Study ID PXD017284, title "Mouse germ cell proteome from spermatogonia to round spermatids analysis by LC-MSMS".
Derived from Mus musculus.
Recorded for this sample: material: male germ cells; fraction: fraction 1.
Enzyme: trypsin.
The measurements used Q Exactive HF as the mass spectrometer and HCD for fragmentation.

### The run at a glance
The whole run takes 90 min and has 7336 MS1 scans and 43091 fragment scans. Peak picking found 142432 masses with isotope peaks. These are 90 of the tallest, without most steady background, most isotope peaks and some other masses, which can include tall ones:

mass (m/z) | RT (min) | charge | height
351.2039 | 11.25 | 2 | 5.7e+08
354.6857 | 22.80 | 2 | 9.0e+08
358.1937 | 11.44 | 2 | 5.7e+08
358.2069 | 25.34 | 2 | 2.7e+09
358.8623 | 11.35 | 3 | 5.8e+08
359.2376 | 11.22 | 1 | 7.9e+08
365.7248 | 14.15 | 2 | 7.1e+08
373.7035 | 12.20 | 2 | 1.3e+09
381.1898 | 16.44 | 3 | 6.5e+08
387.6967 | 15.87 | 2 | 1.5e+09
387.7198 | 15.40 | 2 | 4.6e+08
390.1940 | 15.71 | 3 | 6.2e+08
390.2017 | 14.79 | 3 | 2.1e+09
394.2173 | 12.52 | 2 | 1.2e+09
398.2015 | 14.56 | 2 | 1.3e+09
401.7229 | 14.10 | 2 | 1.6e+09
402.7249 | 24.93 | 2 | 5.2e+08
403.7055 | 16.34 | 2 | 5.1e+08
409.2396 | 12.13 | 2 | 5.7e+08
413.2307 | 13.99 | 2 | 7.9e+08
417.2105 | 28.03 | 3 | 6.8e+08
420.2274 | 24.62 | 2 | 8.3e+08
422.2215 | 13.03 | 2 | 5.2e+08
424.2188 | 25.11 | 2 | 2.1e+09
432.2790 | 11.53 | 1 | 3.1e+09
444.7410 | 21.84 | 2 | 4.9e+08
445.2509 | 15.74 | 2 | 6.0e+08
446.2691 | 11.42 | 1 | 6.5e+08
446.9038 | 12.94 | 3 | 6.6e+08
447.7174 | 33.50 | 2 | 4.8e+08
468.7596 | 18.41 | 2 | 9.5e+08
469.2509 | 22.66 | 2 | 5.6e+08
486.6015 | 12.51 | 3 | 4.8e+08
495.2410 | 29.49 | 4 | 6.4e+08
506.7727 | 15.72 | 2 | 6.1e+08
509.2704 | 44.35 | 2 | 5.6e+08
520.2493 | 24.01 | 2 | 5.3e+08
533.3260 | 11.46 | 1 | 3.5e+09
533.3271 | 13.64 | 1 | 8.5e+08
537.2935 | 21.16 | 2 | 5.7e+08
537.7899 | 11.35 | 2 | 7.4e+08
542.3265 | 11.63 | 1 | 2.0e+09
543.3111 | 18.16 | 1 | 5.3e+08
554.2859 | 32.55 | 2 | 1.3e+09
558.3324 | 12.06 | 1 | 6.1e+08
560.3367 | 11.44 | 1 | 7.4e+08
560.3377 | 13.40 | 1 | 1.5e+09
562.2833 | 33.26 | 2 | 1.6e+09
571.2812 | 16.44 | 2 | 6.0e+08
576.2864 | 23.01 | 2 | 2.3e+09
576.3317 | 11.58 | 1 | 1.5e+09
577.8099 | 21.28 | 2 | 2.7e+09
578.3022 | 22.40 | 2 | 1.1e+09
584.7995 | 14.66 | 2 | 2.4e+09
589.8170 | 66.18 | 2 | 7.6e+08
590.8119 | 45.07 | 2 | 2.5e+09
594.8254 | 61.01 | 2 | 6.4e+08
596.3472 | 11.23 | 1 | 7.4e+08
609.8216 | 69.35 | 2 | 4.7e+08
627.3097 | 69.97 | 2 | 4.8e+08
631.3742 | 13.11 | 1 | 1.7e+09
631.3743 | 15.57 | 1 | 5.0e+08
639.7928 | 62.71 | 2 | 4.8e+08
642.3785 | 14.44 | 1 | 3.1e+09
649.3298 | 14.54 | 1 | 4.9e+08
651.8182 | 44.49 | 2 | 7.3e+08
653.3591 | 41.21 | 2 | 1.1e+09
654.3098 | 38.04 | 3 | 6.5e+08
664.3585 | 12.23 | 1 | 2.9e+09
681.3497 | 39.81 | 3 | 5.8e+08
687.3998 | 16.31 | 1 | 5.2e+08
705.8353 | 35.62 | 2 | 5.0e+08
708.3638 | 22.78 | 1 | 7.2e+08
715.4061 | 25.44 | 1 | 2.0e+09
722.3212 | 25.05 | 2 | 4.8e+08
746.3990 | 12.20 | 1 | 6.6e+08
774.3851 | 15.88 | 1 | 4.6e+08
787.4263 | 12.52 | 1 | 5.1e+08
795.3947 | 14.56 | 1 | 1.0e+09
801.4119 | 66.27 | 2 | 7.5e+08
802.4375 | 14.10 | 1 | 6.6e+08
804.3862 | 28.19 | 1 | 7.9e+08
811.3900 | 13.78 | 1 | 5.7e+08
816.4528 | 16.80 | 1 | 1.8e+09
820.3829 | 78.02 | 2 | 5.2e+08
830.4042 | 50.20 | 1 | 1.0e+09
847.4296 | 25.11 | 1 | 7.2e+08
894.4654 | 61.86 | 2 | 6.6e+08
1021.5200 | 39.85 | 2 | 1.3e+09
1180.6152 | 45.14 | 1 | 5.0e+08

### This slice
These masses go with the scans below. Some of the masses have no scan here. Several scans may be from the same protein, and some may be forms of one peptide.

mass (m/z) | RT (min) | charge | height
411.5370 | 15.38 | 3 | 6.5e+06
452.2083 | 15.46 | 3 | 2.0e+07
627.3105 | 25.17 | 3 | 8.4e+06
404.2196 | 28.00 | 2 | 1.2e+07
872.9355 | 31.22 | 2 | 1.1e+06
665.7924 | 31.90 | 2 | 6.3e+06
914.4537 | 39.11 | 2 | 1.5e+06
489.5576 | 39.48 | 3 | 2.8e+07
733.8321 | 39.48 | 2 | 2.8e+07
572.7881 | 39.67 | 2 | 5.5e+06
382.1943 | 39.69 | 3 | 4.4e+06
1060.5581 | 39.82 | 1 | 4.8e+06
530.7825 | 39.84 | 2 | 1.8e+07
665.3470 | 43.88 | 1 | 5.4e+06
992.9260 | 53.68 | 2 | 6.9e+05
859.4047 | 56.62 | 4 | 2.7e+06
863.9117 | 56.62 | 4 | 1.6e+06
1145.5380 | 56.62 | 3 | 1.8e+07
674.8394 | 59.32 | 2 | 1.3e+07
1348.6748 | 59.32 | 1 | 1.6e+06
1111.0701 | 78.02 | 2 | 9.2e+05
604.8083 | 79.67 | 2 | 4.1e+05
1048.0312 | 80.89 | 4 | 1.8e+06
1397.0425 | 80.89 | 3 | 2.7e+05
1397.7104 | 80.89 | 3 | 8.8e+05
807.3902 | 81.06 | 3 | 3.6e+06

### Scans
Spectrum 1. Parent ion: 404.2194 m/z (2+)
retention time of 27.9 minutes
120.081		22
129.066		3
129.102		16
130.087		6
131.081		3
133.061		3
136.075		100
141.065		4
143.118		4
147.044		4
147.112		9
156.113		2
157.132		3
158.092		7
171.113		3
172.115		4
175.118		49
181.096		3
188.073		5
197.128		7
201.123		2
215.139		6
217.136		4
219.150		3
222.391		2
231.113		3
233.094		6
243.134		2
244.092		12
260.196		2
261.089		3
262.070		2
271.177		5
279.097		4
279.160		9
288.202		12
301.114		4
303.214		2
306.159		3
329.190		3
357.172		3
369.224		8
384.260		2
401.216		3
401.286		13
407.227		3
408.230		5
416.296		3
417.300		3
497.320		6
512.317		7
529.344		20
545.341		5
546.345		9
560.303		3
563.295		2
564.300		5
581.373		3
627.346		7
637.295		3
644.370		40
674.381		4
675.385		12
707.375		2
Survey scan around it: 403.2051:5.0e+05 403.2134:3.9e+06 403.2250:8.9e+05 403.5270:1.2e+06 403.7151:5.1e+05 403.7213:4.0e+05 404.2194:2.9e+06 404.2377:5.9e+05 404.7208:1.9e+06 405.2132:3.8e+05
Best hit: ADGLIYR
Match probability: 35%
Close rivals: SSSELRK picked at isotope +1 (prob. 5%); another sequence or form (prob. 60%)
Fragment ions for the first candidate:
120.081		22 <?>
129.066		3 <?>
129.102		16 <?>
130.087		6 <?>
131.081		3 <?>
133.061		3 <?>
136.075		100 <imm(Y)>
141.065		4 <?>
143.118		4 <?>
147.044		4 <?>
147.112		9 <?>
156.113		2 <?>
157.132		3 <?>
158.092		7 <y1-NH3>
171.113		3 <?>
172.115		4 <?>
175.118		49 <y1>
181.096		3 <?>
188.073		5 <?>
197.128		7 <?>
201.123		2 <?>
215.139		6 <?>
217.136		4 <?>
219.150		3 <?>
222.391		2 <?>
231.113		3 <?>
233.094		6 <?>
243.134		2 <?>
244.092		12 <b3>
260.196		2 <?>
261.089		3 <?>
262.070		2 <?>
271.177		5 <?>
279.097		4 <?>
279.160		9 <?>
288.202		12 <?>
301.114		4 <?>
303.214		2 <?>
306.159		3 <?>
329.190		3 <?>
357.172		3 <b4>
369.224		8 <?>
384.260		2 <?>
401.216		3 <?>
401.286		13 <?>
407.227		3 <?>
408.230		5 <?>
416.296		3 <?>
417.300		3 <?>
497.320		6 <?>
512.317		7 <?>
529.344		20 <?>
545.341		5 <?>
546.345		9 <?>
560.303		3 <?>
563.295		2 <?>
564.300		5 <?>
581.373		3 <?>
627.346		7 <?>
637.295		3 <?>
644.370		40 <?>
674.381		4 <?>
675.385		12 <?>
707.375		2 <?>

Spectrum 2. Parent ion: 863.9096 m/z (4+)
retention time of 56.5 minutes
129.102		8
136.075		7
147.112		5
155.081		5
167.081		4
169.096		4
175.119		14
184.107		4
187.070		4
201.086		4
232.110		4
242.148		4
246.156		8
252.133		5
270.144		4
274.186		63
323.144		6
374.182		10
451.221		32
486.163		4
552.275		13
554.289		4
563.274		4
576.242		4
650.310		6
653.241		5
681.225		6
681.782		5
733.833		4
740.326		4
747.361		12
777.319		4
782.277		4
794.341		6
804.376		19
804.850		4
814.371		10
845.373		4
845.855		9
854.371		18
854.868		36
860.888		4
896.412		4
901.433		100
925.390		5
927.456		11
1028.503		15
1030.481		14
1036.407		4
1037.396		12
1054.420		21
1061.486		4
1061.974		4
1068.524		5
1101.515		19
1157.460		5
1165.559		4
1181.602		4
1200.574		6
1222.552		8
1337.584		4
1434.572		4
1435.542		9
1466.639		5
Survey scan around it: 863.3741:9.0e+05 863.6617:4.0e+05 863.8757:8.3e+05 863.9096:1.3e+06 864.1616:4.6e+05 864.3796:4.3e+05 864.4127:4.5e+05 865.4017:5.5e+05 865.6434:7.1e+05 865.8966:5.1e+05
Best hit: QGHPSTGEMEP[Oxidation]ATGVQLAGSGELVAEPGPSSTEAR picked at isotope +2
Match probability: 90%
Fragment ions:
129.102		8 <?>
136.075		7 <?>
147.112		5 <?>
155.081		5 <int PG>
167.081		4 <?>
169.096		4 <?>
175.119		14 <y1>
184.107		4 <?>
187.070		4 <int GE>
201.086		4 <int AE>
232.110		4 <?>
242.148		4 <int QL>
246.156		8 <y2>
252.133		5 <int PGP>
270.144		4 <?>
274.186		63 <?>
323.144		6 <b3>
374.182		10 <y7++>
451.221		32 <y9++>
486.163		4 <?>
552.275		13 <?>
554.289		4 <?>
563.274		4 <y5>
576.242		4 <?>
650.310		6 <y6>
653.241		5 <?>
681.225		6 <?>
681.782		5 <?>
733.833		4 <?>
740.326		4 <?>
747.361		12 <y7>
777.319		4 <b8-NH3>
782.277		4 <?>
794.341		6 <b8>
804.376		19 <y8>
804.850		4 <?>
814.371		10 <?>
845.373		4 <?>
845.855		9 <?>
854.371		18 <?>
854.868		36 <?>
860.888		4 <?>
896.412		4 <?>
901.433		100 <y9>
925.390		5 <b9>
927.456		11 <?>
1028.503		15 <?>
1030.481		14 <y10>
1036.407		4 <b10-H2O>
1037.396		12 <b10-NH3>
1054.420		21 <b10>
1061.486		4 <?>
1061.974		4 <?>
1068.524		5 <?>
1101.515		19 <y11>
1157.460		5 <?>
1165.559		4 <?>
1181.602		4 <?>
1200.574		6 <y12>
1222.552		8 <?>
1337.584		4 <?>
1434.572		4 <?>
1435.542		9 <?>
1466.639		5 <?>

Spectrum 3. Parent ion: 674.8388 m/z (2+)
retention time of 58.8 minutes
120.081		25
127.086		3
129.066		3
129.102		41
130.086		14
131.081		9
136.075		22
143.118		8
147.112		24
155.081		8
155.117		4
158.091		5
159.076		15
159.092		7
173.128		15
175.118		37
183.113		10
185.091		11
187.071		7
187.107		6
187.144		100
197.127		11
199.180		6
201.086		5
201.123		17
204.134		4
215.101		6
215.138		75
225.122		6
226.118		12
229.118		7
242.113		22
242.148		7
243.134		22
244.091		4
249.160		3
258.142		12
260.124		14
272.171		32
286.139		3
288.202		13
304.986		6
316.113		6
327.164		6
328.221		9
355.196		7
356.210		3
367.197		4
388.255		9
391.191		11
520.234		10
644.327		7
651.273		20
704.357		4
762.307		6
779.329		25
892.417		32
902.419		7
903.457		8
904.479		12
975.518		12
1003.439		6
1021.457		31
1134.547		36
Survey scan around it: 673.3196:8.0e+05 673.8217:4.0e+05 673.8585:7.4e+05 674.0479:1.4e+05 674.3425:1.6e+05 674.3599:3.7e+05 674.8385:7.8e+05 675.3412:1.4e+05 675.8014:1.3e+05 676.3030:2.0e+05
Best hit: TLLELQMESER
Match probability: 99%
Fragment ions:
120.081		25 <?>
127.086		3 <?>
129.066		3 <?>
129.102		41 <?>
130.086		14 <?>
131.081		9 <?>
136.075		22 <?>
143.118		8 <?>
147.112		24 <?>
155.081		8 <?>
155.117		4 <?>
158.091		5 <y1-NH3>
159.076		15 <?>
159.092		7 <?>
173.128		15 <?>
175.118		37 <y1>
183.113		10 <?>
185.091		11 <?>
187.071		7 <?>
187.107		6 <?>
187.144		100 <a2>
197.127		11 <b2-H2O>
199.180		6 <?>
201.086		5 <?>
201.123		17 <?>
204.134		4 <?>
215.101		6 <?>
215.138		75 <b2>
225.122		6 <int LE-H2O>
226.118		12 <?>
229.118		7 <?>
242.113		22 <?>
242.148		7 <int LQ>
243.134		22 <int LE>
244.091		4 <?>
249.160		3 <?>
258.142		12 <?>
260.124		14 <?>
272.171		32 <?>
286.139		3 <?>
288.202		13 <?>
304.986		6 <?>
316.113		6 <?>
327.164		6 <?>
328.221		9 <b3>
355.196		7 <?>
356.210		3 <?>
367.197		4 <?>
388.255		9 <?>
391.191		11 <y3>
520.234		10 <y4>
644.327		7 <?>
651.273		20 <y5>
704.357		4 <?>
762.307		6 <y6-NH3>
779.329		25 <y6>
892.417		32 <y7>
902.419		7 <?>
903.457		8 <?>
904.479		12 <?>
975.518		12 <?>
1003.439		6 <y8-H2O>
1021.457		31 <y8>
1134.547		36 <y9>

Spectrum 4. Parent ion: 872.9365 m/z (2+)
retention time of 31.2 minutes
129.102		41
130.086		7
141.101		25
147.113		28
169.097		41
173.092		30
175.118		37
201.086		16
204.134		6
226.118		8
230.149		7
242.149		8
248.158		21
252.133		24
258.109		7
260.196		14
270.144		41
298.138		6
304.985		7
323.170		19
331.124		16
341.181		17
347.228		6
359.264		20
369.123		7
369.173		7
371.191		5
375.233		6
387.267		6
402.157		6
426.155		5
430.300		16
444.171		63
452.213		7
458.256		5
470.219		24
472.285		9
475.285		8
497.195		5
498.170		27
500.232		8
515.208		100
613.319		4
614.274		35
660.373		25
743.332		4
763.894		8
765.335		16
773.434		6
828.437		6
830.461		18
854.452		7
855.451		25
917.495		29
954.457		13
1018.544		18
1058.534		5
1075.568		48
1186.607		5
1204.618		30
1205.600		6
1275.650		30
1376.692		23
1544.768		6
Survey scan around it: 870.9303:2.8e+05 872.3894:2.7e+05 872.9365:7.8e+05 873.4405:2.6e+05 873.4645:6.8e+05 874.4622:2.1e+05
Best hit: AEPATAEGTSGLGQQVTK
Match probability: 99%
Fragment ions:
129.102		41 <y1-H2O>
130.086		7 <y1-NH3>
141.101		25 <int PA-CO>
147.113		28 <y1>
169.097		41 <int PA>
173.092		30 <a2>
175.118		37 <?>
201.086		16 <b2>
204.134		6 <?>
226.118		8 <?>
230.149		7 <y2-H2O>
242.149		8 <?>
248.158		21 <y2>
252.133		24 <?>
258.109		7 <int AEG>
260.196		14 <?>
270.144		41 <a3>
298.138		6 <b3>
304.985		7 <?>
323.170		19 <?>
331.124		16 <?>
341.181		17 <a4>
347.228		6 <y3>
359.264		20 <?>
369.123		7 <?>
369.173		7 <b4>
371.191		5 <?>
375.233		6 <?>
387.267		6 <?>
402.157		6 <?>
426.155		5 <?>
430.300		16 <?>
444.171		63 <?>
452.213		7 <b5-H2O>
458.256		5 <y4-NH3>
470.219		24 <b5>
472.285		9 <?>
475.285		8 <y4>
497.195		5 <?>
498.170		27 <?>
500.232		8 <?>
515.208		100 <?>
613.319		4 <?>
614.274		35 <?>
660.373		25 <y6>
743.332		4 <?>
763.894		8 <y16-H2O++>
765.335		16 <?>
773.434		6 <y7>
828.437		6 <?>
830.461		18 <y8>
854.452		7 <?>
855.451		25 <?>
917.495		29 <y9>
954.457		13 <?>
1018.544		18 <y10>
1058.534		5 <y11-NH3>
1075.568		48 <y11>
1186.607		5 <y12-H2O>
1204.618		30 <y12>
1205.600		6 <?>
1275.650		30 <y13>
1376.692		23 <y14>
1544.768		6 <y16>

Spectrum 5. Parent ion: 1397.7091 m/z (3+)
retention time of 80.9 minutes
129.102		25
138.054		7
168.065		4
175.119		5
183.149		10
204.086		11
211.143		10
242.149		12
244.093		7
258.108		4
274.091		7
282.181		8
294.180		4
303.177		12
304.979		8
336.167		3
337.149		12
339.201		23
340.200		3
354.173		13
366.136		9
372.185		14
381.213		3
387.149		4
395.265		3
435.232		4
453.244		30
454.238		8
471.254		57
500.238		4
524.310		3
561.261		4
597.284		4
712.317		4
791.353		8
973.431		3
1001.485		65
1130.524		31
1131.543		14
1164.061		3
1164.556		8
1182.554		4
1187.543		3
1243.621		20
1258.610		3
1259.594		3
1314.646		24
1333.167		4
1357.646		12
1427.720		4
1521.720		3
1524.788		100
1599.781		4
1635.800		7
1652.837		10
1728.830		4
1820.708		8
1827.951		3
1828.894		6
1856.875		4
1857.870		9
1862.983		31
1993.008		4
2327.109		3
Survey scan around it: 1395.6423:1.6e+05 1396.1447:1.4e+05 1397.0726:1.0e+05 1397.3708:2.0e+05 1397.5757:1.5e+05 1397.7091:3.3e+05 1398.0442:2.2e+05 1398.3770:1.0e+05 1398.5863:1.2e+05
Best hit: ENKVPEELQDKEFAAVLQEEPLQPLALEPLTEEEQR picked at isotope +2
Match probability: 90%
Fragment ions:
129.102		25 <?>
138.054		7 <?>
168.065		4 <?>
175.119		5 <y1>
183.149		10 <int PL-CO>
204.086		11 <?>
211.143		10 <int PL>
242.149		12 <int LQ>
244.093		7 <b2>
258.108		4 <int QE>
274.091		7 <?>
282.181		8 <int PLA>
294.180		4 <?>
303.177		12 <y2>
304.979		8 <?>
336.167		3 <?>
337.149		12 <y5-NH3++>
339.201		23 <int PLQ>
340.200		3 <?>
354.173		13 <b3-H2O>
366.136		9 <?>
372.185		14 <b3>
381.213		3 <?>
387.149		4 <int QEE>
395.265		3 <int PLAL>
435.232		4 <?>
453.244		30 <b4-H2O>
454.238		8 <?>
471.254		57 <b4>
500.238		4 <?>
524.310		3 <int PLALE>
561.261		4 <y4>
597.284		4 <int PEELQ>
712.317		4 <int PEELQD>
791.353		8 <y6>
973.431		3 <?>
1001.485		65 <y8>
1130.524		31 <y9>
1131.543		14 <?>
1164.061		3 <b20++>
1164.556		8 <b10-H2O>
1182.554		4 <b10>
1187.543		3 <?>
1243.621		20 <y10>
1258.610		3 <?>
1259.594		3 <?>
1314.646		24 <y11>
1333.167		4 <b23++>
1357.646		12 <?>
1427.720		4 <y12>
1521.720		3 <?>
1524.788		100 <y13>
1599.781		4 <?>
1635.800		7 <y14-NH3>
1652.837		10 <y14>
1728.830		4 <b15>
1820.708		8 <?>
1827.951		3 <?>
1828.894		6 <?>
1856.875		4 <?>
1857.870		9 <?>
1862.983		31 <y16>
1993.008		4 <?>
2327.109		3 <b20>

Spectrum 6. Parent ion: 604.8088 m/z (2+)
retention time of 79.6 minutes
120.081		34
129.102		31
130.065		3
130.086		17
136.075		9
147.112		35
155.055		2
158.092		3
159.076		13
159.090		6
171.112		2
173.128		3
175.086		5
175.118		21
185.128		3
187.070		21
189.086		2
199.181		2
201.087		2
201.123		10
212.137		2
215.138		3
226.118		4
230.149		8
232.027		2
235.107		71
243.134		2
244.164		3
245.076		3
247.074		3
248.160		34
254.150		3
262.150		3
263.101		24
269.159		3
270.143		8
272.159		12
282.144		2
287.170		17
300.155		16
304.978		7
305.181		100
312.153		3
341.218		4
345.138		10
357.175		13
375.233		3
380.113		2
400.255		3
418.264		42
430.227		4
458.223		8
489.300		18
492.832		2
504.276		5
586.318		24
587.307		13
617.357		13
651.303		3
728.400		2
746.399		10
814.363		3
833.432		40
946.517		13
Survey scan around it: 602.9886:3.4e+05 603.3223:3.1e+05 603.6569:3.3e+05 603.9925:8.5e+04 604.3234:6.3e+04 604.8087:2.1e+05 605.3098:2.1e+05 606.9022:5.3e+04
Best hit: DFLSELELSR
Match probability: 99%
Fragment ions:
120.081		34 <imm(F)>
129.102		31 <?>
130.065		3 <?>
130.086		17 <?>
136.075		9 <?>
147.112		35 <?>
155.055		2 <?>
158.092		3 <y1-NH3>
159.076		13 <?>
159.090		6 <?>
171.112		2 <?>
173.128		3 <?>
175.086		5 <?>
175.118		21 <y1>
185.128		3 <?>
187.070		21 <?>
189.086		2 <?>
199.181		2 <?>
201.087		2 <?>
201.123		10 <?>
212.137		2 <?>
215.138		3 <?>
226.118		4 <?>
230.149		8 <?>
232.027		2 <?>
235.107		71 <a2>
243.134		2 <?>
244.164		3 <?>
245.076		3 <?>
247.074		3 <?>
248.160		34 <?>
254.150		3 <?>
262.150		3 <y2>
263.101		24 <b2>
269.159		3 <?>
270.143		8 <?>
272.159		12 <?>
282.144		2 <?>
287.170		17 <?>
300.155		16 <?>
304.978		7 <?>
305.181		100 <?>
312.153		3 <?>
341.218		4 <?>
345.138		10 <?>
357.175		13 <?>
375.233		3 <y3>
380.113		2 <?>
400.255		3 <?>
418.264		42 <?>
430.227		4 <?>
458.223		8 <?>
489.300		18 <?>
492.832		2 <?>
504.276		5 <y4>
586.318		24 <?>
587.307		13 <?>
617.357		13 <y5>
651.303		3 <?>
728.400		2 <?>
746.399		10 <y6>
814.363		3 <?>
833.432		40 <y7>
946.517		13 <y8>

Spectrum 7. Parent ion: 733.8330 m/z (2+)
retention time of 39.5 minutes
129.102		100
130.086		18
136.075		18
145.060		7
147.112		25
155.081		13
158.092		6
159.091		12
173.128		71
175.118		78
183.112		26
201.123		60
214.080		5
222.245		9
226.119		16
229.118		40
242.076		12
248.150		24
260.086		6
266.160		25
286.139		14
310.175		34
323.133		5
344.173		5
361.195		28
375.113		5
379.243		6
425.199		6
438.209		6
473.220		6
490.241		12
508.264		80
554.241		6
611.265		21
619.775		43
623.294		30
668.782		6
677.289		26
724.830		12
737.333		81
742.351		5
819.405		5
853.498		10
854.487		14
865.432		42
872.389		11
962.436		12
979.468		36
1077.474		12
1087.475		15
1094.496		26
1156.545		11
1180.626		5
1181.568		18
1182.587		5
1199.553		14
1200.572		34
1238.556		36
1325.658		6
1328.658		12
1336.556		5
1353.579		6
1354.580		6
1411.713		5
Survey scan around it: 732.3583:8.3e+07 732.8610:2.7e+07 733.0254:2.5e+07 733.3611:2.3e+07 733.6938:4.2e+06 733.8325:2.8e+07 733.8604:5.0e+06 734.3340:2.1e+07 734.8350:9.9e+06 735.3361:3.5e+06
Best hit: LDGSDNKNDFWR
Match probability: 99%
Fragment ions:
129.102		100 <?>
130.086		18 <?>
136.075		18 <?>
145.060		7 <int GS>
147.112		25 <?>
155.081		13 <?>
158.092		6 <y1-NH3>
159.091		12 <imm(W)>
173.128		71 <?>
175.118		78 <y1>
183.112		26 <?>
201.123		60 <a2>
214.080		5 <?>
222.245		9 <?>
226.119		16 <?>
229.118		40 <b2>
242.076		12 <int DGS-H2O>
248.150		24 <?>
260.086		6 <int DGS>
266.160		25 <?>
286.139		14 <b3>
310.175		34 <?>
323.133		5 <?>
344.173		5 <y2-NH3>
361.195		28 <y2>
375.113		5 <int DGSD>
379.243		6 <?>
425.199		6 <?>
438.209		6 <?>
473.220		6 <?>
490.241		12 <y7++>
508.264		80 <y3>
554.241		6 <?>
611.265		21 <y10-NH3++>
619.775		43 <y10++>
623.294		30 <y4>
668.782		6 <y11-NH3++>
677.289		26 <y11++>
724.830		12 <precursor-H2O++>
737.333		81 <y5>
742.351		5 <?>
819.405		5 <?>
853.498		10 <?>
854.487		14 <?>
865.432		42 <y6>
872.389		11 <?>
962.436		12 <y7-NH3>
979.468		36 <y7>
1077.474		12 <y8-NH3>
1087.475		15 <?>
1094.496		26 <y8>
1156.545		11 <?>
1180.626		5 <?>
1181.568		18 <?>
1182.587		5 <?>
1199.553		14 <?>
1200.572		34 <?>
1238.556		36 <y10>
1325.658		6 <?>
1328.658		12 <?>
1336.556		5 <y11-NH3>
1353.579		6 <y11>
1354.580		6 <y11 iso1>
1411.713		5 <?>

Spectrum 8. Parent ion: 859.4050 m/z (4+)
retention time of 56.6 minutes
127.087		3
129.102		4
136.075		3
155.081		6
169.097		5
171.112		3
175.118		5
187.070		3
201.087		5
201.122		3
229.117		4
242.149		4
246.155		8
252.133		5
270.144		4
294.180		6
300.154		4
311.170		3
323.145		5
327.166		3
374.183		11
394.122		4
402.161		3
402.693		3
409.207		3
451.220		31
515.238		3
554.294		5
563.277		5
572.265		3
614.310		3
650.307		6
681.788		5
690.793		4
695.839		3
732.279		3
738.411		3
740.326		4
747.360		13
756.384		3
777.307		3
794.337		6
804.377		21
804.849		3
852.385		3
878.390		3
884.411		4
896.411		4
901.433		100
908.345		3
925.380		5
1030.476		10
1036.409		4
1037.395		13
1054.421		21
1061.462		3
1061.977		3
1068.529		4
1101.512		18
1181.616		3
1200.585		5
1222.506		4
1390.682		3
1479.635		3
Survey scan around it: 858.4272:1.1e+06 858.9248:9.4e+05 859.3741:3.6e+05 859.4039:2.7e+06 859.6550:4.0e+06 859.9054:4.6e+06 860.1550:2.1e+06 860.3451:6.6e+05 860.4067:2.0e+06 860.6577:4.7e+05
Best hit: QGHPSTGEMEPATGVQLAGSGELVAEPGPSSTEAR
Match probability: 99%
Fragment ions:
127.087		3 <int PG-CO>
129.102		4 <?>
136.075		3 <?>
155.081		6 <int PG>
169.097		5 <int PA>
171.112		3 <int VA>
175.118		5 <y1>
187.070		3 <int GE>
201.087		5 <int AE>
201.122		3 <?>
229.117		4 <?>
242.149		4 <int QL>
246.155		8 <y2>
252.133		5 <int PGP>
270.144		4 <int PAT>
294.180		6 <?>
300.154		4 <int GEL>
311.170		3 <?>
323.145		5 <b3>
327.166		3 <int PATG>
374.183		11 <y7++>
394.122		4 <?>
402.161		3 <?>
402.693		3 <y8++>
409.207		3 <?>
451.220		31 <y9++>
515.238		3 <?>
554.294		5 <int PATGVQ>
563.277		5 <y5>
572.265		3 <?>
614.310		3 <?>
650.307		6 <y6>
681.788		5 <b14-H2O++>
690.793		4 <b14++>
695.839		3 <?>
732.279		3 <?>
738.411		3 <?>
740.326		4 <b15++>
747.360		13 <y7>
756.384		3 <?>
777.307		3 <b8-NH3>
794.337		6 <b8>
804.377		21 <y8>
804.849		3 <?>
852.385		3 <b17-NH3++>
878.390		3 <?>
884.411		4 <y9-NH3>
896.411		4 <b18++>
901.433		100 <y9>
908.345		3 <b9-NH3>
925.380		5 <b9>
1030.476		10 <y10>
1036.409		4 <b10-H2O>
1037.395		13 <b10-NH3>
1054.421		21 <b10>
1061.462		3 <?>
1061.977		3 <?>
1068.529		4 <?>
1101.512		18 <y11>
1181.616		3 <?>
1200.585		5 <y12>
1222.506		4 <b12>
1390.682		3 <?>
1479.635		3 <b15>

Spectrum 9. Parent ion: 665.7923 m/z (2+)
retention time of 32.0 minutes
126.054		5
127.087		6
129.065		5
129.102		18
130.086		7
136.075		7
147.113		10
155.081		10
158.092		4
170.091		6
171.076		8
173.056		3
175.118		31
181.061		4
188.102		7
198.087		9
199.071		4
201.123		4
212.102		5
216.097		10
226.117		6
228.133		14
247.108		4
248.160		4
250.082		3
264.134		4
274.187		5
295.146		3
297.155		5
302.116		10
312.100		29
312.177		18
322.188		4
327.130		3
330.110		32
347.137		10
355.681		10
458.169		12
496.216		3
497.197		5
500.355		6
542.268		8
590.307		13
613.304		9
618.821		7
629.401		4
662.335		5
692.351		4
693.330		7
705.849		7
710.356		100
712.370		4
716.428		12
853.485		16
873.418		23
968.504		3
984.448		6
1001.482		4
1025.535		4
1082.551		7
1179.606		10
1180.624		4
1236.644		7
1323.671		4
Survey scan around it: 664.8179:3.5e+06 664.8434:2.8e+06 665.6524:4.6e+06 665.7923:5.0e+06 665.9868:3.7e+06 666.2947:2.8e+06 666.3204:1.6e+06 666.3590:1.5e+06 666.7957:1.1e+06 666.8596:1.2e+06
Best hit: C[Pyro-carbamidomethyl]SVQYPATEHR
Match probability: 70%
Close rivals: another sequence or form (prob. 30%)
Fragment ions:
126.054		5 <?>
127.087		6 <?>
129.065		5 <?>
129.102		18 <?>
130.086		7 <?>
136.075		7 <imm(Y)>
147.113		10 <?>
155.081		10 <?>
158.092		4 <y1-NH3>
170.091		6 <?>
171.076		8 <?>
173.056		3 <?>
175.118		31 <y1>
181.061		4 <?>
188.102		7 <?>
198.087		9 <?>
199.071		4 <?>
201.123		4 <?>
212.102		5 <?>
216.097		10 <?>
226.117		6 <?>
228.133		14 <int VQ>
247.108		4 <?>
248.160		4 <?>
250.082		3 <?>
264.134		4 <?>
274.187		5 <?>
295.146		3 <?>
297.155		5 <?>
302.116		10 <a3>
312.100		29 <b3-H2O>
312.177		18 <y2>
322.188		4 <?>
327.130		3 <?>
330.110		32 <b3>
347.137		10 <?>
355.681		10 <y6++>
458.169		12 <b4>
496.216		3 <?>
497.197		5 <?>
500.355		6 <?>
542.268		8 <y4>
590.307		13 <?>
613.304		9 <y5>
618.821		7 <?>
629.401		4 <?>
662.335		5 <?>
692.351		4 <y6-H2O>
693.330		7 <y6-NH3>
705.849		7 <?>
710.356		100 <y6>
712.370		4 <?>
716.428		12 <?>
853.485		16 <?>
873.418		23 <y7>
968.504		3 <?>
984.448		6 <y8-NH3>
1001.482		4 <y8>
1025.535		4 <?>
1082.551		7 <?>
1179.606		10 <?>
1180.624		4 <?>
1236.644		7 <?>
1323.671		4 <?>

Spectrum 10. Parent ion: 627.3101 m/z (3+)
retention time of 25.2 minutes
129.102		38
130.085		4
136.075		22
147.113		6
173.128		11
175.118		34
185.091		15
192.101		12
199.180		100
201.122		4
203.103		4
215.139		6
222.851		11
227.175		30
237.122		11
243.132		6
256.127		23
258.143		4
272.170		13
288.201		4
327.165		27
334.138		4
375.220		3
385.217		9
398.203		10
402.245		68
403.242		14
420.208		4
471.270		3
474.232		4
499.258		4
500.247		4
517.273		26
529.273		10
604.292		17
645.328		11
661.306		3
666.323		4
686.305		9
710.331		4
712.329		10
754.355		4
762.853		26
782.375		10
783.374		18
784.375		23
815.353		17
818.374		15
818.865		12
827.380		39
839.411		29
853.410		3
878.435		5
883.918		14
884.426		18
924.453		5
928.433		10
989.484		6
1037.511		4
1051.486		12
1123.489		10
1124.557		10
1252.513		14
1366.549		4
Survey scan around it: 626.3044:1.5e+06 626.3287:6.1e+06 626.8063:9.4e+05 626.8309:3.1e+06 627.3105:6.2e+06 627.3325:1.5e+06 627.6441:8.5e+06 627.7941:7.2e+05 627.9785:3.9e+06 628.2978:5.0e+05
Best hit: no reliable match

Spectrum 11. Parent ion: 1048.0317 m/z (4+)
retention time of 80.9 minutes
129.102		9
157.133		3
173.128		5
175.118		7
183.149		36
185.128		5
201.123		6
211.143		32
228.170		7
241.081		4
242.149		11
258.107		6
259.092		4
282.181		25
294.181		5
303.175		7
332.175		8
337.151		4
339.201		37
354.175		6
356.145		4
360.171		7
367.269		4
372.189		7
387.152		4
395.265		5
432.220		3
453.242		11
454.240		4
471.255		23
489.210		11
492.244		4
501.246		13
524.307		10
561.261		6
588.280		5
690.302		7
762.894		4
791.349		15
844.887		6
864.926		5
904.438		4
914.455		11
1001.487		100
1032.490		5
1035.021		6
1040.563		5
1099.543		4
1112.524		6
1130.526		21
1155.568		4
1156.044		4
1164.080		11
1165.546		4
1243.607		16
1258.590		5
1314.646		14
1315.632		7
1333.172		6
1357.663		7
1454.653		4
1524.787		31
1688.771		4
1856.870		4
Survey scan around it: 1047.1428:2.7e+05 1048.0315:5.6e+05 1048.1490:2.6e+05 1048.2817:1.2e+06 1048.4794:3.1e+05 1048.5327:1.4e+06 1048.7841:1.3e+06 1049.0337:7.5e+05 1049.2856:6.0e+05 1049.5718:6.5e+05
Best hit: ENKVPEELQDKEFAAVLQEEPLQPLALEPLTEEEQR
Match probability: 99%
Fragment ions:
129.102		9 <?>
157.133		3 <int LA-CO>
173.128		5 <?>
175.118		7 <y1>
183.149		36 <int PL-CO>
185.128		5 <int LA>
201.123		6 <?>
211.143		32 <int PL>
228.170		7 <int KV>
241.081		4 <int EE-H2O>
242.149		11 <int LQ>
258.107		6 <int QE>
259.092		4 <int EE>
282.181		25 <int PLA>
294.181		5 <?>
303.175		7 <y2>
332.175		8 <?>
337.151		4 <?>
339.201		37 <int PLQ>
354.175		6 <b3-H2O>
356.145		4 <int PEE>
360.171		7 <?>
367.269		4 <?>
372.189		7 <b3>
387.152		4 <int QEE>
395.265		5 <int PLAL>
432.220		3 <y3>
453.242		11 <b4-H2O>
454.240		4 <?>
471.255		23 <b4>
489.210		11 <?>
492.244		4 <y8-H2O++>
501.246		13 <y8++>
524.307		10 <int PLALE>
561.261		6 <y4>
588.280		5 <?>
690.302		7 <y5>
762.894		4 <y13++>
791.349		15 <y6>
844.887		6 <?>
864.926		5 <b15++>
904.438		4 <y7>
914.455		11 <b16++>
1001.487		100 <y8>
1032.490		5 <?>
1035.021		6 <b18++>
1040.563		5 <?>
1099.543		4 <b19++>
1112.524		6 <y9-H2O>
1130.526		21 <y9>
1155.568		4 <b20-NH3++>
1156.044		4 <?>
1164.080		11 <b20++>
1165.546		4 <b10-NH3>
1243.607		16 <y10>
1258.590		5 <?>
1314.646		14 <y11>
1315.632		7 <?>
1333.172		6 <b23++>
1357.663		7 <?>
1454.653		4 <?>
1524.787		31 <y13>
1688.771		4 <?>
1856.870		4 <?>

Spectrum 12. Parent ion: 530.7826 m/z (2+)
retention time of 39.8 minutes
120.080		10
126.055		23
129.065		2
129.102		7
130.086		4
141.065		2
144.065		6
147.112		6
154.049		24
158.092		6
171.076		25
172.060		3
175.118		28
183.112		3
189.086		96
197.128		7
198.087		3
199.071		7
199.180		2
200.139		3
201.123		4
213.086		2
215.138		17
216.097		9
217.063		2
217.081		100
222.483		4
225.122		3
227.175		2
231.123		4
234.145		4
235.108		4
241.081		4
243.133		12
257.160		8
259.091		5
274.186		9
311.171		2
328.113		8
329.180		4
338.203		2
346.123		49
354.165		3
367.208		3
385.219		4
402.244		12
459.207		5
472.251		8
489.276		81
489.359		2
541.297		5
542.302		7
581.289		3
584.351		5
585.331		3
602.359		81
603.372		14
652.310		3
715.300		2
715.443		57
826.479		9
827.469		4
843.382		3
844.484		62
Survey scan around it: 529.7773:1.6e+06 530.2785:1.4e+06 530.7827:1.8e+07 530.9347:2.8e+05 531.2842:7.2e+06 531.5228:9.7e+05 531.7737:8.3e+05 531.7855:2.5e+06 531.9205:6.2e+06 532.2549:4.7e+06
Best hit: SEELLSQVR
Match probability: 99%
Fragment ions:
120.080		10 <?>
126.055		23 <?>
129.065		2 <?>
129.102		7 <?>
130.086		4 <?>
141.065		2 <?>
144.065		6 <?>
147.112		6 <?>
154.049		24 <?>
158.092		6 <y1-NH3>
171.076		25 <?>
172.060		3 <?>
175.118		28 <y1>
183.112		3 <int LS-H2O>
189.086		96 <a2>
197.128		7 <?>
198.087		3 <int SQ-H2O>
199.071		7 <b2-H2O>
199.180		2 <int LL-CO>
200.139		3 <?>
201.123		4 <int LS>
213.086		2 <?>
215.138		17 <int EL-CO>
216.097		9 <int SQ>
217.063		2 <?>
217.081		100 <b2>
222.483		4 <?>
225.122		3 <int EL-H2O>
227.175		2 <int LL>
231.123		4 <?>
234.145		4 <?>
235.108		4 <?>
241.081		4 <int EE-H2O>
243.133		12 <int EL>
257.160		8 <y2-NH3>
259.091		5 <int EE>
274.186		9 <y2>
311.171		2 <int LSQ-H2O>
328.113		8 <b3-H2O>
329.180		4 <int LSQ>
338.203		2 <?>
346.123		49 <b3>
354.165		3 <?>
367.208		3 <?>
385.219		4 <y3-NH3>
402.244		12 <y3>
459.207		5 <b4>
472.251		8 <y4-NH3>
489.276		81 <y4>
489.359		2 <?>
541.297		5 <?>
542.302		7 <?>
581.289		3 <?>
584.351		5 <y5-H2O>
585.331		3 <y5-NH3>
602.359		81 <y5>
603.372		14 <?>
652.310		3 <?>
715.300		2 <?>
715.443		57 <y6>
826.479		9 <y7-H2O>
827.469		4 <?>
843.382		3 <?>
844.484		62 <y7>

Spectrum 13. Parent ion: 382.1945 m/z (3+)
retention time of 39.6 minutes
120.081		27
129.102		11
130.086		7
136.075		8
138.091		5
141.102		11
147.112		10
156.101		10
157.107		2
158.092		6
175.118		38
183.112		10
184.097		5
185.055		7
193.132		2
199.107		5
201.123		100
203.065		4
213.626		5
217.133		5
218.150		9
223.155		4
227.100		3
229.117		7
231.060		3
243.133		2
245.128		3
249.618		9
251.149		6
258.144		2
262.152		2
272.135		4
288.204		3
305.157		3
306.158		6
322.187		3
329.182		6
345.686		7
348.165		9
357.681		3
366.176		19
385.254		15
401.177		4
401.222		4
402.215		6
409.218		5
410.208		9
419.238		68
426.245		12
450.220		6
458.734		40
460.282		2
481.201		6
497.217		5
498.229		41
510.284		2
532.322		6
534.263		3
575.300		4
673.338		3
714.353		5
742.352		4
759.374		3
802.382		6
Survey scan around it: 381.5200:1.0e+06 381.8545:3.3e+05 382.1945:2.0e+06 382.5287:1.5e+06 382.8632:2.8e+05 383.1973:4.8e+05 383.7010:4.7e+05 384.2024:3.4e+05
Best hit: DLPERDPFR
Match probability: 99%
Fragment ions:
120.081		27 <imm(F)>
129.102		11 <?>
130.086		7 <?>
136.075		8 <?>
138.091		5 <?>
141.102		11 <?>
147.112		10 <?>
156.101		10 <?>
157.107		2 <y1-H2O>
158.092		6 <y1-NH3>
175.118		38 <y1>
183.112		10 <?>
184.097		5 <?>
185.055		7 <?>
193.132		2 <?>
199.107		5 <int PE-CO>
201.123		100 <a2>
203.065		4 <?>
213.626		5 <?>
217.133		5 <int PF-CO>
218.150		9 <?>
223.155		4 <?>
227.100		3 <int PE>
229.117		7 <b2>
231.060		3 <?>
243.133		2 <?>
245.128		3 <int PF>
249.618		9 <?>
251.149		6 <?>
258.144		2 <?>
262.152		2 <?>
272.135		4 <int RD>
288.204		3 <?>
305.157		3 <y2-NH3>
306.158		6 <b5++>
322.187		3 <y2>
329.182		6 <?>
345.686		7 <y5++>
348.165		9 <?>
357.681		3 <?>
366.176		19 <?>
385.254		15 <?>
401.177		4 <int ERD>
401.222		4 <?>
402.215		6 <y3-NH3>
409.218		5 <?>
410.208		9 <y6++>
419.238		68 <y3>
426.245		12 <?>
450.220		6 <y7-NH3++>
458.734		40 <y7++>
460.282		2 <?>
481.201		6 <?>
497.217		5 <?>
498.229		41 <int PERD>
510.284		2 <?>
532.322		6 <?>
534.263		3 <y4>
575.300		4 <?>
673.338		3 <y5-NH3>
714.353		5 <?>
742.352		4 <int PERDPF>
759.374		3 <?>
802.382		6 <y6-NH3>

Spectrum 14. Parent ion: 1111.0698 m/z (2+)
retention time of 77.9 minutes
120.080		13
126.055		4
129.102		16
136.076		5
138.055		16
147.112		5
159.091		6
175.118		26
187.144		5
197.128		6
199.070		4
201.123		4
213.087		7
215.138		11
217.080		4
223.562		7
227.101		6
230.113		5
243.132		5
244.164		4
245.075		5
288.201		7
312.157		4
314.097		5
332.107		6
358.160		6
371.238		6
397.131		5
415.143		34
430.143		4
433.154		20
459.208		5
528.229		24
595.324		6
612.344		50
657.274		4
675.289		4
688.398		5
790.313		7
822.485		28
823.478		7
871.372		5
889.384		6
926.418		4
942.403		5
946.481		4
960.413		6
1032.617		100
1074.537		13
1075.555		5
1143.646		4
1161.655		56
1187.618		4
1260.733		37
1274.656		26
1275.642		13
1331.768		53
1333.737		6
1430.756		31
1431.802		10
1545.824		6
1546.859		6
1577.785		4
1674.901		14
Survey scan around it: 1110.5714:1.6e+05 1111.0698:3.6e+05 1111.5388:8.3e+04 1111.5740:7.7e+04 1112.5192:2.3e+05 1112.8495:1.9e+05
Best hit: DSETIEDVAVEPLPLPGSPVR picked at isotope +1
Match probability: 99%
Fragment ions:
120.080		13 <?>
126.055		4 <?>
129.102		16 <?>
136.076		5 <?>
138.055		16 <?>
147.112		5 <?>
159.091		6 <?>
175.118		26 <y1>
187.144		5 <int TI-CO>
197.128		6 <int PV>
199.070		4 <int SE-H2O>
201.123		4 <?>
213.087		7 <?>
215.138		11 <int TI>
217.080		4 <int SE>
223.562		7 <?>
227.101		6 <int EP>
230.113		5 <?>
243.132		5 <int IE>
244.164		4 <?>
245.075		5 <int ED>
288.201		7 <?>
312.157		4 <?>
314.097		5 <b3-H2O>
332.107		6 <b3>
358.160		6 <int IED>
371.238		6 <y3>
397.131		5 <?>
415.143		34 <b4-H2O>
430.143		4 <?>
433.154		20 <b4>
459.208		5 <int TIED>
528.229		24 <b5-H2O>
595.324		6 <y6-NH3>
612.344		50 <y6>
657.274		4 <b6-H2O>
675.289		4 <b6>
688.398		5 <?>
790.313		7 <b7>
822.485		28 <y8>
823.478		7 <?>
871.372		5 <b8-H2O>
889.384		6 <b8>
926.418		4 <?>
942.403		5 <b9-H2O>
946.481		4 <?>
960.413		6 <b9>
1032.617		100 <y10>
1074.537		13 <?>
1075.555		5 <?>
1143.646		4 <y11-H2O>
1161.655		56 <y11>
1187.618		4 <?>
1260.733		37 <y12>
1274.656		26 <?>
1275.642		13 <?>
1331.768		53 <y13>
1333.737		6 <?>
1430.756		31 <?>
1431.802		10 <?>
1545.824		6 <?>
1546.859		6 <?>
1577.785		4 <?>
1674.901		14 <y16>

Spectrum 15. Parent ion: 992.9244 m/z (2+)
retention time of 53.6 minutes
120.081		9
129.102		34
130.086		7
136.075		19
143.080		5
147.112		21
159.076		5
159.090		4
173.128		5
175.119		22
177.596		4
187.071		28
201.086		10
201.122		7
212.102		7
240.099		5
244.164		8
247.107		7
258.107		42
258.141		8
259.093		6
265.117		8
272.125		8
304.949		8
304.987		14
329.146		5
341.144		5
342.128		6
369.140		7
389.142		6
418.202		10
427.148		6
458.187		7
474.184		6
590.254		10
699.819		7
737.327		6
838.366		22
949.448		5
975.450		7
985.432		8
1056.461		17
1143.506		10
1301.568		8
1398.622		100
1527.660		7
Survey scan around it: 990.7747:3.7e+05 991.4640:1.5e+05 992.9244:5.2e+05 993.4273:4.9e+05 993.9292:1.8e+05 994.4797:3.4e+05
Best hit: GEAAEEPGTSAFTFGDENR
Match probability: 99%
Fragment ions:
120.081		9 <imm(F)>
129.102		34 <?>
130.086		7 <?>
136.075		19 <?>
143.080		5 <int AA>
147.112		21 <?>
159.076		5 <a2>
159.090		4 <?>
173.128		5 <?>
175.119		22 <y1>
177.596		4 <?>
187.071		28 <b2>
201.086		10 <int EA>
201.122		7 <?>
212.102		7 <?>
240.099		5 <b3-H2O>
244.164		8 <?>
247.107		7 <?>
258.107		42 <b3>
258.141		8 <?>
259.093		6 <int EE>
265.117		8 <?>
272.125		8 <int EAA>
304.949		8 <?>
304.987		14 <?>
329.146		5 <b4>
341.144		5 <?>
342.128		6 <?>
369.140		7 <?>
389.142		6 <?>
418.202		10 <y3>
427.148		6 <?>
458.187		7 <b5>
474.184		6 <?>
590.254		10 <y5>
699.819		7 <y13++>
737.327		6 <y6>
838.366		22 <y7>
949.448		5 <?>
975.450		7 <?>
985.432		8 <y8>
1056.461		17 <y9>
1143.506		10 <y10>
1301.568		8 <y12>
1398.622		100 <y13>
1527.660		7 <y14>

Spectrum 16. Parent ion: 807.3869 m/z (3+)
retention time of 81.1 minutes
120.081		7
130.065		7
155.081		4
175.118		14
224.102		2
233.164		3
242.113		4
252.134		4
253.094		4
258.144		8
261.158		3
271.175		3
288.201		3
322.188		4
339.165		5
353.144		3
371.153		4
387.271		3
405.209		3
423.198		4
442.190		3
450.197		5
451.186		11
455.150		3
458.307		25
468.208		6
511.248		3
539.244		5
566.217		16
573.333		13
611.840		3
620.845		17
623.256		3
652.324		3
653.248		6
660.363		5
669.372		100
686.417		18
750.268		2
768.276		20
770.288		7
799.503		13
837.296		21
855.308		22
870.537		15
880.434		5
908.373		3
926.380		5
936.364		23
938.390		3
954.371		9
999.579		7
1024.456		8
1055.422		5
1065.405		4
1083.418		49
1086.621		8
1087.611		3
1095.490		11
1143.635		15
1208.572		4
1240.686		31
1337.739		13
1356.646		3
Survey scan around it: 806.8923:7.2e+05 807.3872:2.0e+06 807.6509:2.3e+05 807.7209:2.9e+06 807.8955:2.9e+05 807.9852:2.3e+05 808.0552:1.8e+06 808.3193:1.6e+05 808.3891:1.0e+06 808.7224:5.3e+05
Best hit: [Acetyl]-AAEHDSDSVEPPGSEALLDAVLR
Match probability: 99%
Fragment ions:
120.081		7 <?>
130.065		7 <?>
155.081		4 <int PG>
175.118		14 <y1>
224.102		2 <int PGS-H2O>
233.164		3 <?>
242.113		4 <int PGS>
252.134		4 <int PPG>
253.094		4 <int HD>
258.144		8 <?>
261.158		3 <?>
271.175		3 <y2-NH3>
288.201		3 <y2>
322.188		4 <?>
339.165		5 <int PPGS>
353.144		3 <?>
371.153		4 <int PGSE>
387.271		3 <y3>
405.209		3 <?>
423.198		4 <?>
442.190		3 <int PGSEA>
450.197		5 <?>
451.186		11 <?>
455.150		3 <int HDSD>
458.307		25 <y4>
468.208		6 <int PPGSE>
511.248		3 <?>
539.244		5 <int PPGSEA>
566.217		16 <b5>
573.333		13 <y5>
611.840		3 <y12-H2O++>
620.845		17 <y12++>
623.256		3 <?>
652.324		3 <?>
653.248		6 <b6>
660.363		5 <y13-H2O++>
669.372		100 <y13++>
686.417		18 <y6>
750.268		2 <b7-H2O>
768.276		20 <b7>
770.288		7 <?>
799.503		13 <y7>
837.296		21 <b8-H2O>
855.308		22 <b8>
870.537		15 <y8>
880.434		5 <?>
908.373		3 <?>
926.380		5 <a9>
936.364		23 <b9-H2O>
938.390		3 <?>
954.371		9 <b9>
999.579		7 <y9>
1024.456		8 <?>
1055.422		5 <a10>
1065.405		4 <b10-H2O>
1083.418		49 <b10>
1086.621		8 <y10>
1087.611		3 <?>
1095.490		11 <?>
1143.635		15 <y11>
1208.572		4 <?>
1240.686		31 <y12>
1337.739		13 <y13>
1356.646		3 <?>
Probable co-eluting peptide: SGIFLASELEDFER, charge 2, m/z 806.89; its peaks: 258.144 = b3 | 405.209 = b4 | 1024.456 = y8 | 1095.490 = y9 | 1208.572 = y10

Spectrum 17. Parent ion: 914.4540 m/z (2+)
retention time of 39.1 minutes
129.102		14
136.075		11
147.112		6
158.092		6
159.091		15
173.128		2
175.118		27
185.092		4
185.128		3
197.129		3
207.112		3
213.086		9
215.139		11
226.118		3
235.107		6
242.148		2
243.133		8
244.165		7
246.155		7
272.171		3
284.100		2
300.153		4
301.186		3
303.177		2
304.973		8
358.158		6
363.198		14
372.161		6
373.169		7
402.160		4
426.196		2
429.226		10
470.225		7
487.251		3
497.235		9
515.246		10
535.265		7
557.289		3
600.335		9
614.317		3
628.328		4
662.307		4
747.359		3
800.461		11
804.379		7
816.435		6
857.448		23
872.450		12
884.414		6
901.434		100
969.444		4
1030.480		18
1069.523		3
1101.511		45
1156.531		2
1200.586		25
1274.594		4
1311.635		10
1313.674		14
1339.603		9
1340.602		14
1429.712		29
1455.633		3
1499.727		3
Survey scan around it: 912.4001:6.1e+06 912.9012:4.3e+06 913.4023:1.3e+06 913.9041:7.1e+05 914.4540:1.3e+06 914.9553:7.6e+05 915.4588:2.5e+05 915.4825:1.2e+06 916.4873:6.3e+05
Relative to scan 8, this peptide measures about 1606.70 Da lighter. The peaks in common include scan 8's y1, y2, y7, y8, y9, y10, y11 and y12.
Best hit: LAGSGELVAEPGPSSTEAR
Match probability: 99%
Fragment ions:
129.102		14 <?>
136.075		11 <?>
147.112		6 <?>
158.092		6 <y1-NH3>
159.091		15 <?>
173.128		2 <?>
175.118		27 <y1>
185.092		4 <int PS>
185.128		3 <b2>
197.129		3 <?>
207.112		3 <?>
213.086		9 <?>
215.139		11 <int EL-CO>
226.118		3 <?>
235.107		6 <?>
242.148		2 <b3>
243.133		8 <int EL>
244.165		7 <?>
246.155		7 <y2>
272.171		3 <?>
284.100		2 <?>
300.153		4 <int GEL>
301.186		3 <?>
303.177		2 <?>
304.973		8 <?>
358.158		6 <?>
363.198		14 <?>
372.161		6 <?>
373.169		7 <int PSST>
402.160		4 <?>
426.196		2 <int PGPSS>
429.226		10 <?>
470.225		7 <?>
487.251		3 <a6>
497.235		9 <b6-H2O>
515.246		10 <b6>
535.265		7 <?>
557.289		3 <?>
600.335		9 <a7>
614.317		3 <?>
628.328		4 <b7>
662.307		4 <?>
747.359		3 <y7>
800.461		11 <?>
804.379		7 <y8>
816.435		6 <?>
857.448		23 <?>
872.450		12 <?>
884.414		6 <y9-NH3>
901.434		100 <y9>
969.444		4 <?>
1030.480		18 <y10>
1069.523		3 <?>
1101.511		45 <y11>
1156.531		2 <?>
1200.586		25 <y12>
1274.594		4 <?>
1311.635		10 <?>
1313.674		14 <y13>
1339.603		9 <?>
1340.602		14 <?>
1429.712		29 <?>
1455.633		3 <?>
1499.727		3 <y15>

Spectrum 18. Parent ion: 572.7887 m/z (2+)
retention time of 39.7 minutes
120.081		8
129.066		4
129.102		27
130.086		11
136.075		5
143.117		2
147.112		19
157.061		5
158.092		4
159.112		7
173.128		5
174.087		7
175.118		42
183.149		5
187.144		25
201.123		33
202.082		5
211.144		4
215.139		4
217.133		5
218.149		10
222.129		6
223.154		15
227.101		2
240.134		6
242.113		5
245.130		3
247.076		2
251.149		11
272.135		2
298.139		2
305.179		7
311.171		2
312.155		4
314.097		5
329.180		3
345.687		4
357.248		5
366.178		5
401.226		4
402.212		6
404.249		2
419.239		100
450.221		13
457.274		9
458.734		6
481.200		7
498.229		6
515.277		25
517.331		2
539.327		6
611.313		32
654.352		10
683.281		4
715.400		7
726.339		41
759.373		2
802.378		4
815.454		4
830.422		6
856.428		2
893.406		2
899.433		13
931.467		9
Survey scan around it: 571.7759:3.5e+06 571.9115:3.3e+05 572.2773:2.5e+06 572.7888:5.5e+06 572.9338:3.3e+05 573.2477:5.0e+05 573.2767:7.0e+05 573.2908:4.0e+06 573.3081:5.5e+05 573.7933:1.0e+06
The same neutral mass as scan 13, at another charge and at about the same time. Recurring here: that scan's y1, y3, y5++ and y7++.
Best hit: DLPERDPFR
Match probability: 99%
Fragment ions:
120.081		8 <imm(F)>
129.066		4 <?>
129.102		27 <?>
130.086		11 <?>
136.075		5 <?>
143.117		2 <?>
147.112		19 <?>
157.061		5 <?>
158.092		4 <y1-NH3>
159.112		7 <?>
173.128		5 <?>
174.087		7 <?>
175.118		42 <y1>
183.149		5 <int LP-CO>
187.144		25 <?>
201.123		33 <a2>
202.082		5 <?>
211.144		4 <int LP>
215.139		4 <?>
217.133		5 <int PF-CO>
218.149		10 <?>
222.129		6 <?>
223.154		15 <?>
227.101		2 <int PE>
240.134		6 <?>
242.113		5 <?>
245.130		3 <int PF>
247.076		2 <?>
251.149		11 <?>
272.135		2 <int RD>
298.139		2 <?>
305.179		7 <?>
311.171		2 <?>
312.155		4 <?>
314.097		5 <?>
329.180		3 <?>
345.687		4 <y5++>
357.248		5 <?>
366.178		5 <?>
401.226		4 <y3-H2O>
402.212		6 <y3-NH3>
404.249		2 <?>
419.239		100 <y3>
450.221		13 <y7-NH3++>
457.274		9 <?>
458.734		6 <y7++>
481.200		7 <?>
498.229		6 <int PERD>
515.277		25 <y8++>
517.331		2 <?>
539.327		6 <?>
611.313		32 <b5>
654.352		10 <?>
683.281		4 <?>
715.400		7 <?>
726.339		41 <b6>
759.373		2 <?>
802.378		4 <y6-NH3>
815.454		4 <?>
830.422		6 <?>
856.428		2 <?>
893.406		2 <?>
899.433		13 <y7-NH3>
931.467		9 <?>

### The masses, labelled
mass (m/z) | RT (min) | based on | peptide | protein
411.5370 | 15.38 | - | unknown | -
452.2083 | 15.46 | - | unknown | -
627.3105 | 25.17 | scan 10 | unknown | -
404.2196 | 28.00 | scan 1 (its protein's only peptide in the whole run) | ADGLIYR (only a guess) | Zap70, if the peptide is right (rests on one peptide)
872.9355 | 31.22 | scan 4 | AEPATAEGTSGLGQQVTK | Scml2
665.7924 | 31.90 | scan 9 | C[Pyro-carbamidomethyl]SVQYPATEHR (uncertain) | Cep55, if the peptide is right
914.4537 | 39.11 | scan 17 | LAGSGELVAEPGPSSTEAR | Scml2
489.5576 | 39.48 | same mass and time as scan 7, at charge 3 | LDGSDNKNDFWR | Scml2
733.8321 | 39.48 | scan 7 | LDGSDNKNDFWR | Scml2
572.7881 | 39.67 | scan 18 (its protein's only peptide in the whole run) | DLPERDPFR | Imp3 (rests on one peptide)
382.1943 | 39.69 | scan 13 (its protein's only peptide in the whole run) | DLPERDPFR | Imp3 (rests on one peptide)
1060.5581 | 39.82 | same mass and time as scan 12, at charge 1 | SEELLSQVR | Cep55
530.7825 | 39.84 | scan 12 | SEELLSQVR | Cep55
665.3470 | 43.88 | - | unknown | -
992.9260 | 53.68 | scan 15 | GEAAEEPGTSAFTFGDENR | Scml2
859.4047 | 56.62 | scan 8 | QGHPSTGEMEPATGVQLAGSGELVAEPGPSSTEAR | Scml2
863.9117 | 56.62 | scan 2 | QGHPSTGEMEP[Oxidation]ATGVQLAGSGELVAEPGPSSTEAR picked at isotope +2 | Scml2
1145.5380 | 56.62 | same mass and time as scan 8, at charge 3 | QGHPSTGEMEPATGVQLAGSGELVAEPGPSSTEAR | Scml2
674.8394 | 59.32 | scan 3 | TLLELQMESER | Gigyf1
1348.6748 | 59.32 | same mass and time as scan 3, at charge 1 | TLLELQMESER | Gigyf1
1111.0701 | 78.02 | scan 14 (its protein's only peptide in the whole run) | DSETIEDVAVEPLPLPGSPVR picked at isotope +1 | Fsaf1 (rests on one peptide)
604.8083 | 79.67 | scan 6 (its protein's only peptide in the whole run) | DFLSELELSR | Fam83g (rests on one peptide)
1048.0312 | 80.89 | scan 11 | ENKVPEELQDKEFAAVLQEEPLQPLALEPLTEEEQR | Gigyf1
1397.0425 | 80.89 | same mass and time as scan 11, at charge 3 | ENKVPEELQDKEFAAVLQEEPLQPLALEPLTEEEQR | Gigyf1
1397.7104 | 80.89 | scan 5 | ENKVPEELQDKEFAAVLQEEPLQPLALEPLTEEEQR picked at isotope +2 | Gigyf1
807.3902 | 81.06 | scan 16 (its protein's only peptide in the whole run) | [Acetyl]-AAEHDSDSVEPPGSEALLDAVLR | Fsaf1 (rests on one peptide)

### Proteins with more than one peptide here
- Scans 2, 4, 7, 8, 15 and 17: 5 peptides of Scm polycomb group protein like 2 (Scml2, B1AVB2). These scans cover residues 2-54, 136-147 and 335-353 of its 827 residues.
- Scans 3, 5 and 11: 2 peptides of GRB10-interacting GYF protein 1 (Gigyf1, Q99MR1). These scans cover residues 53-88 and 773-783 of its 1044 residues.
- Scans 14 and 16: 2 peptides of 40S small subunit processome assembly factor 1 (Fsaf1, Q8CIL4). These scans cover residues 2-24 and 50-70 of its 281 residues.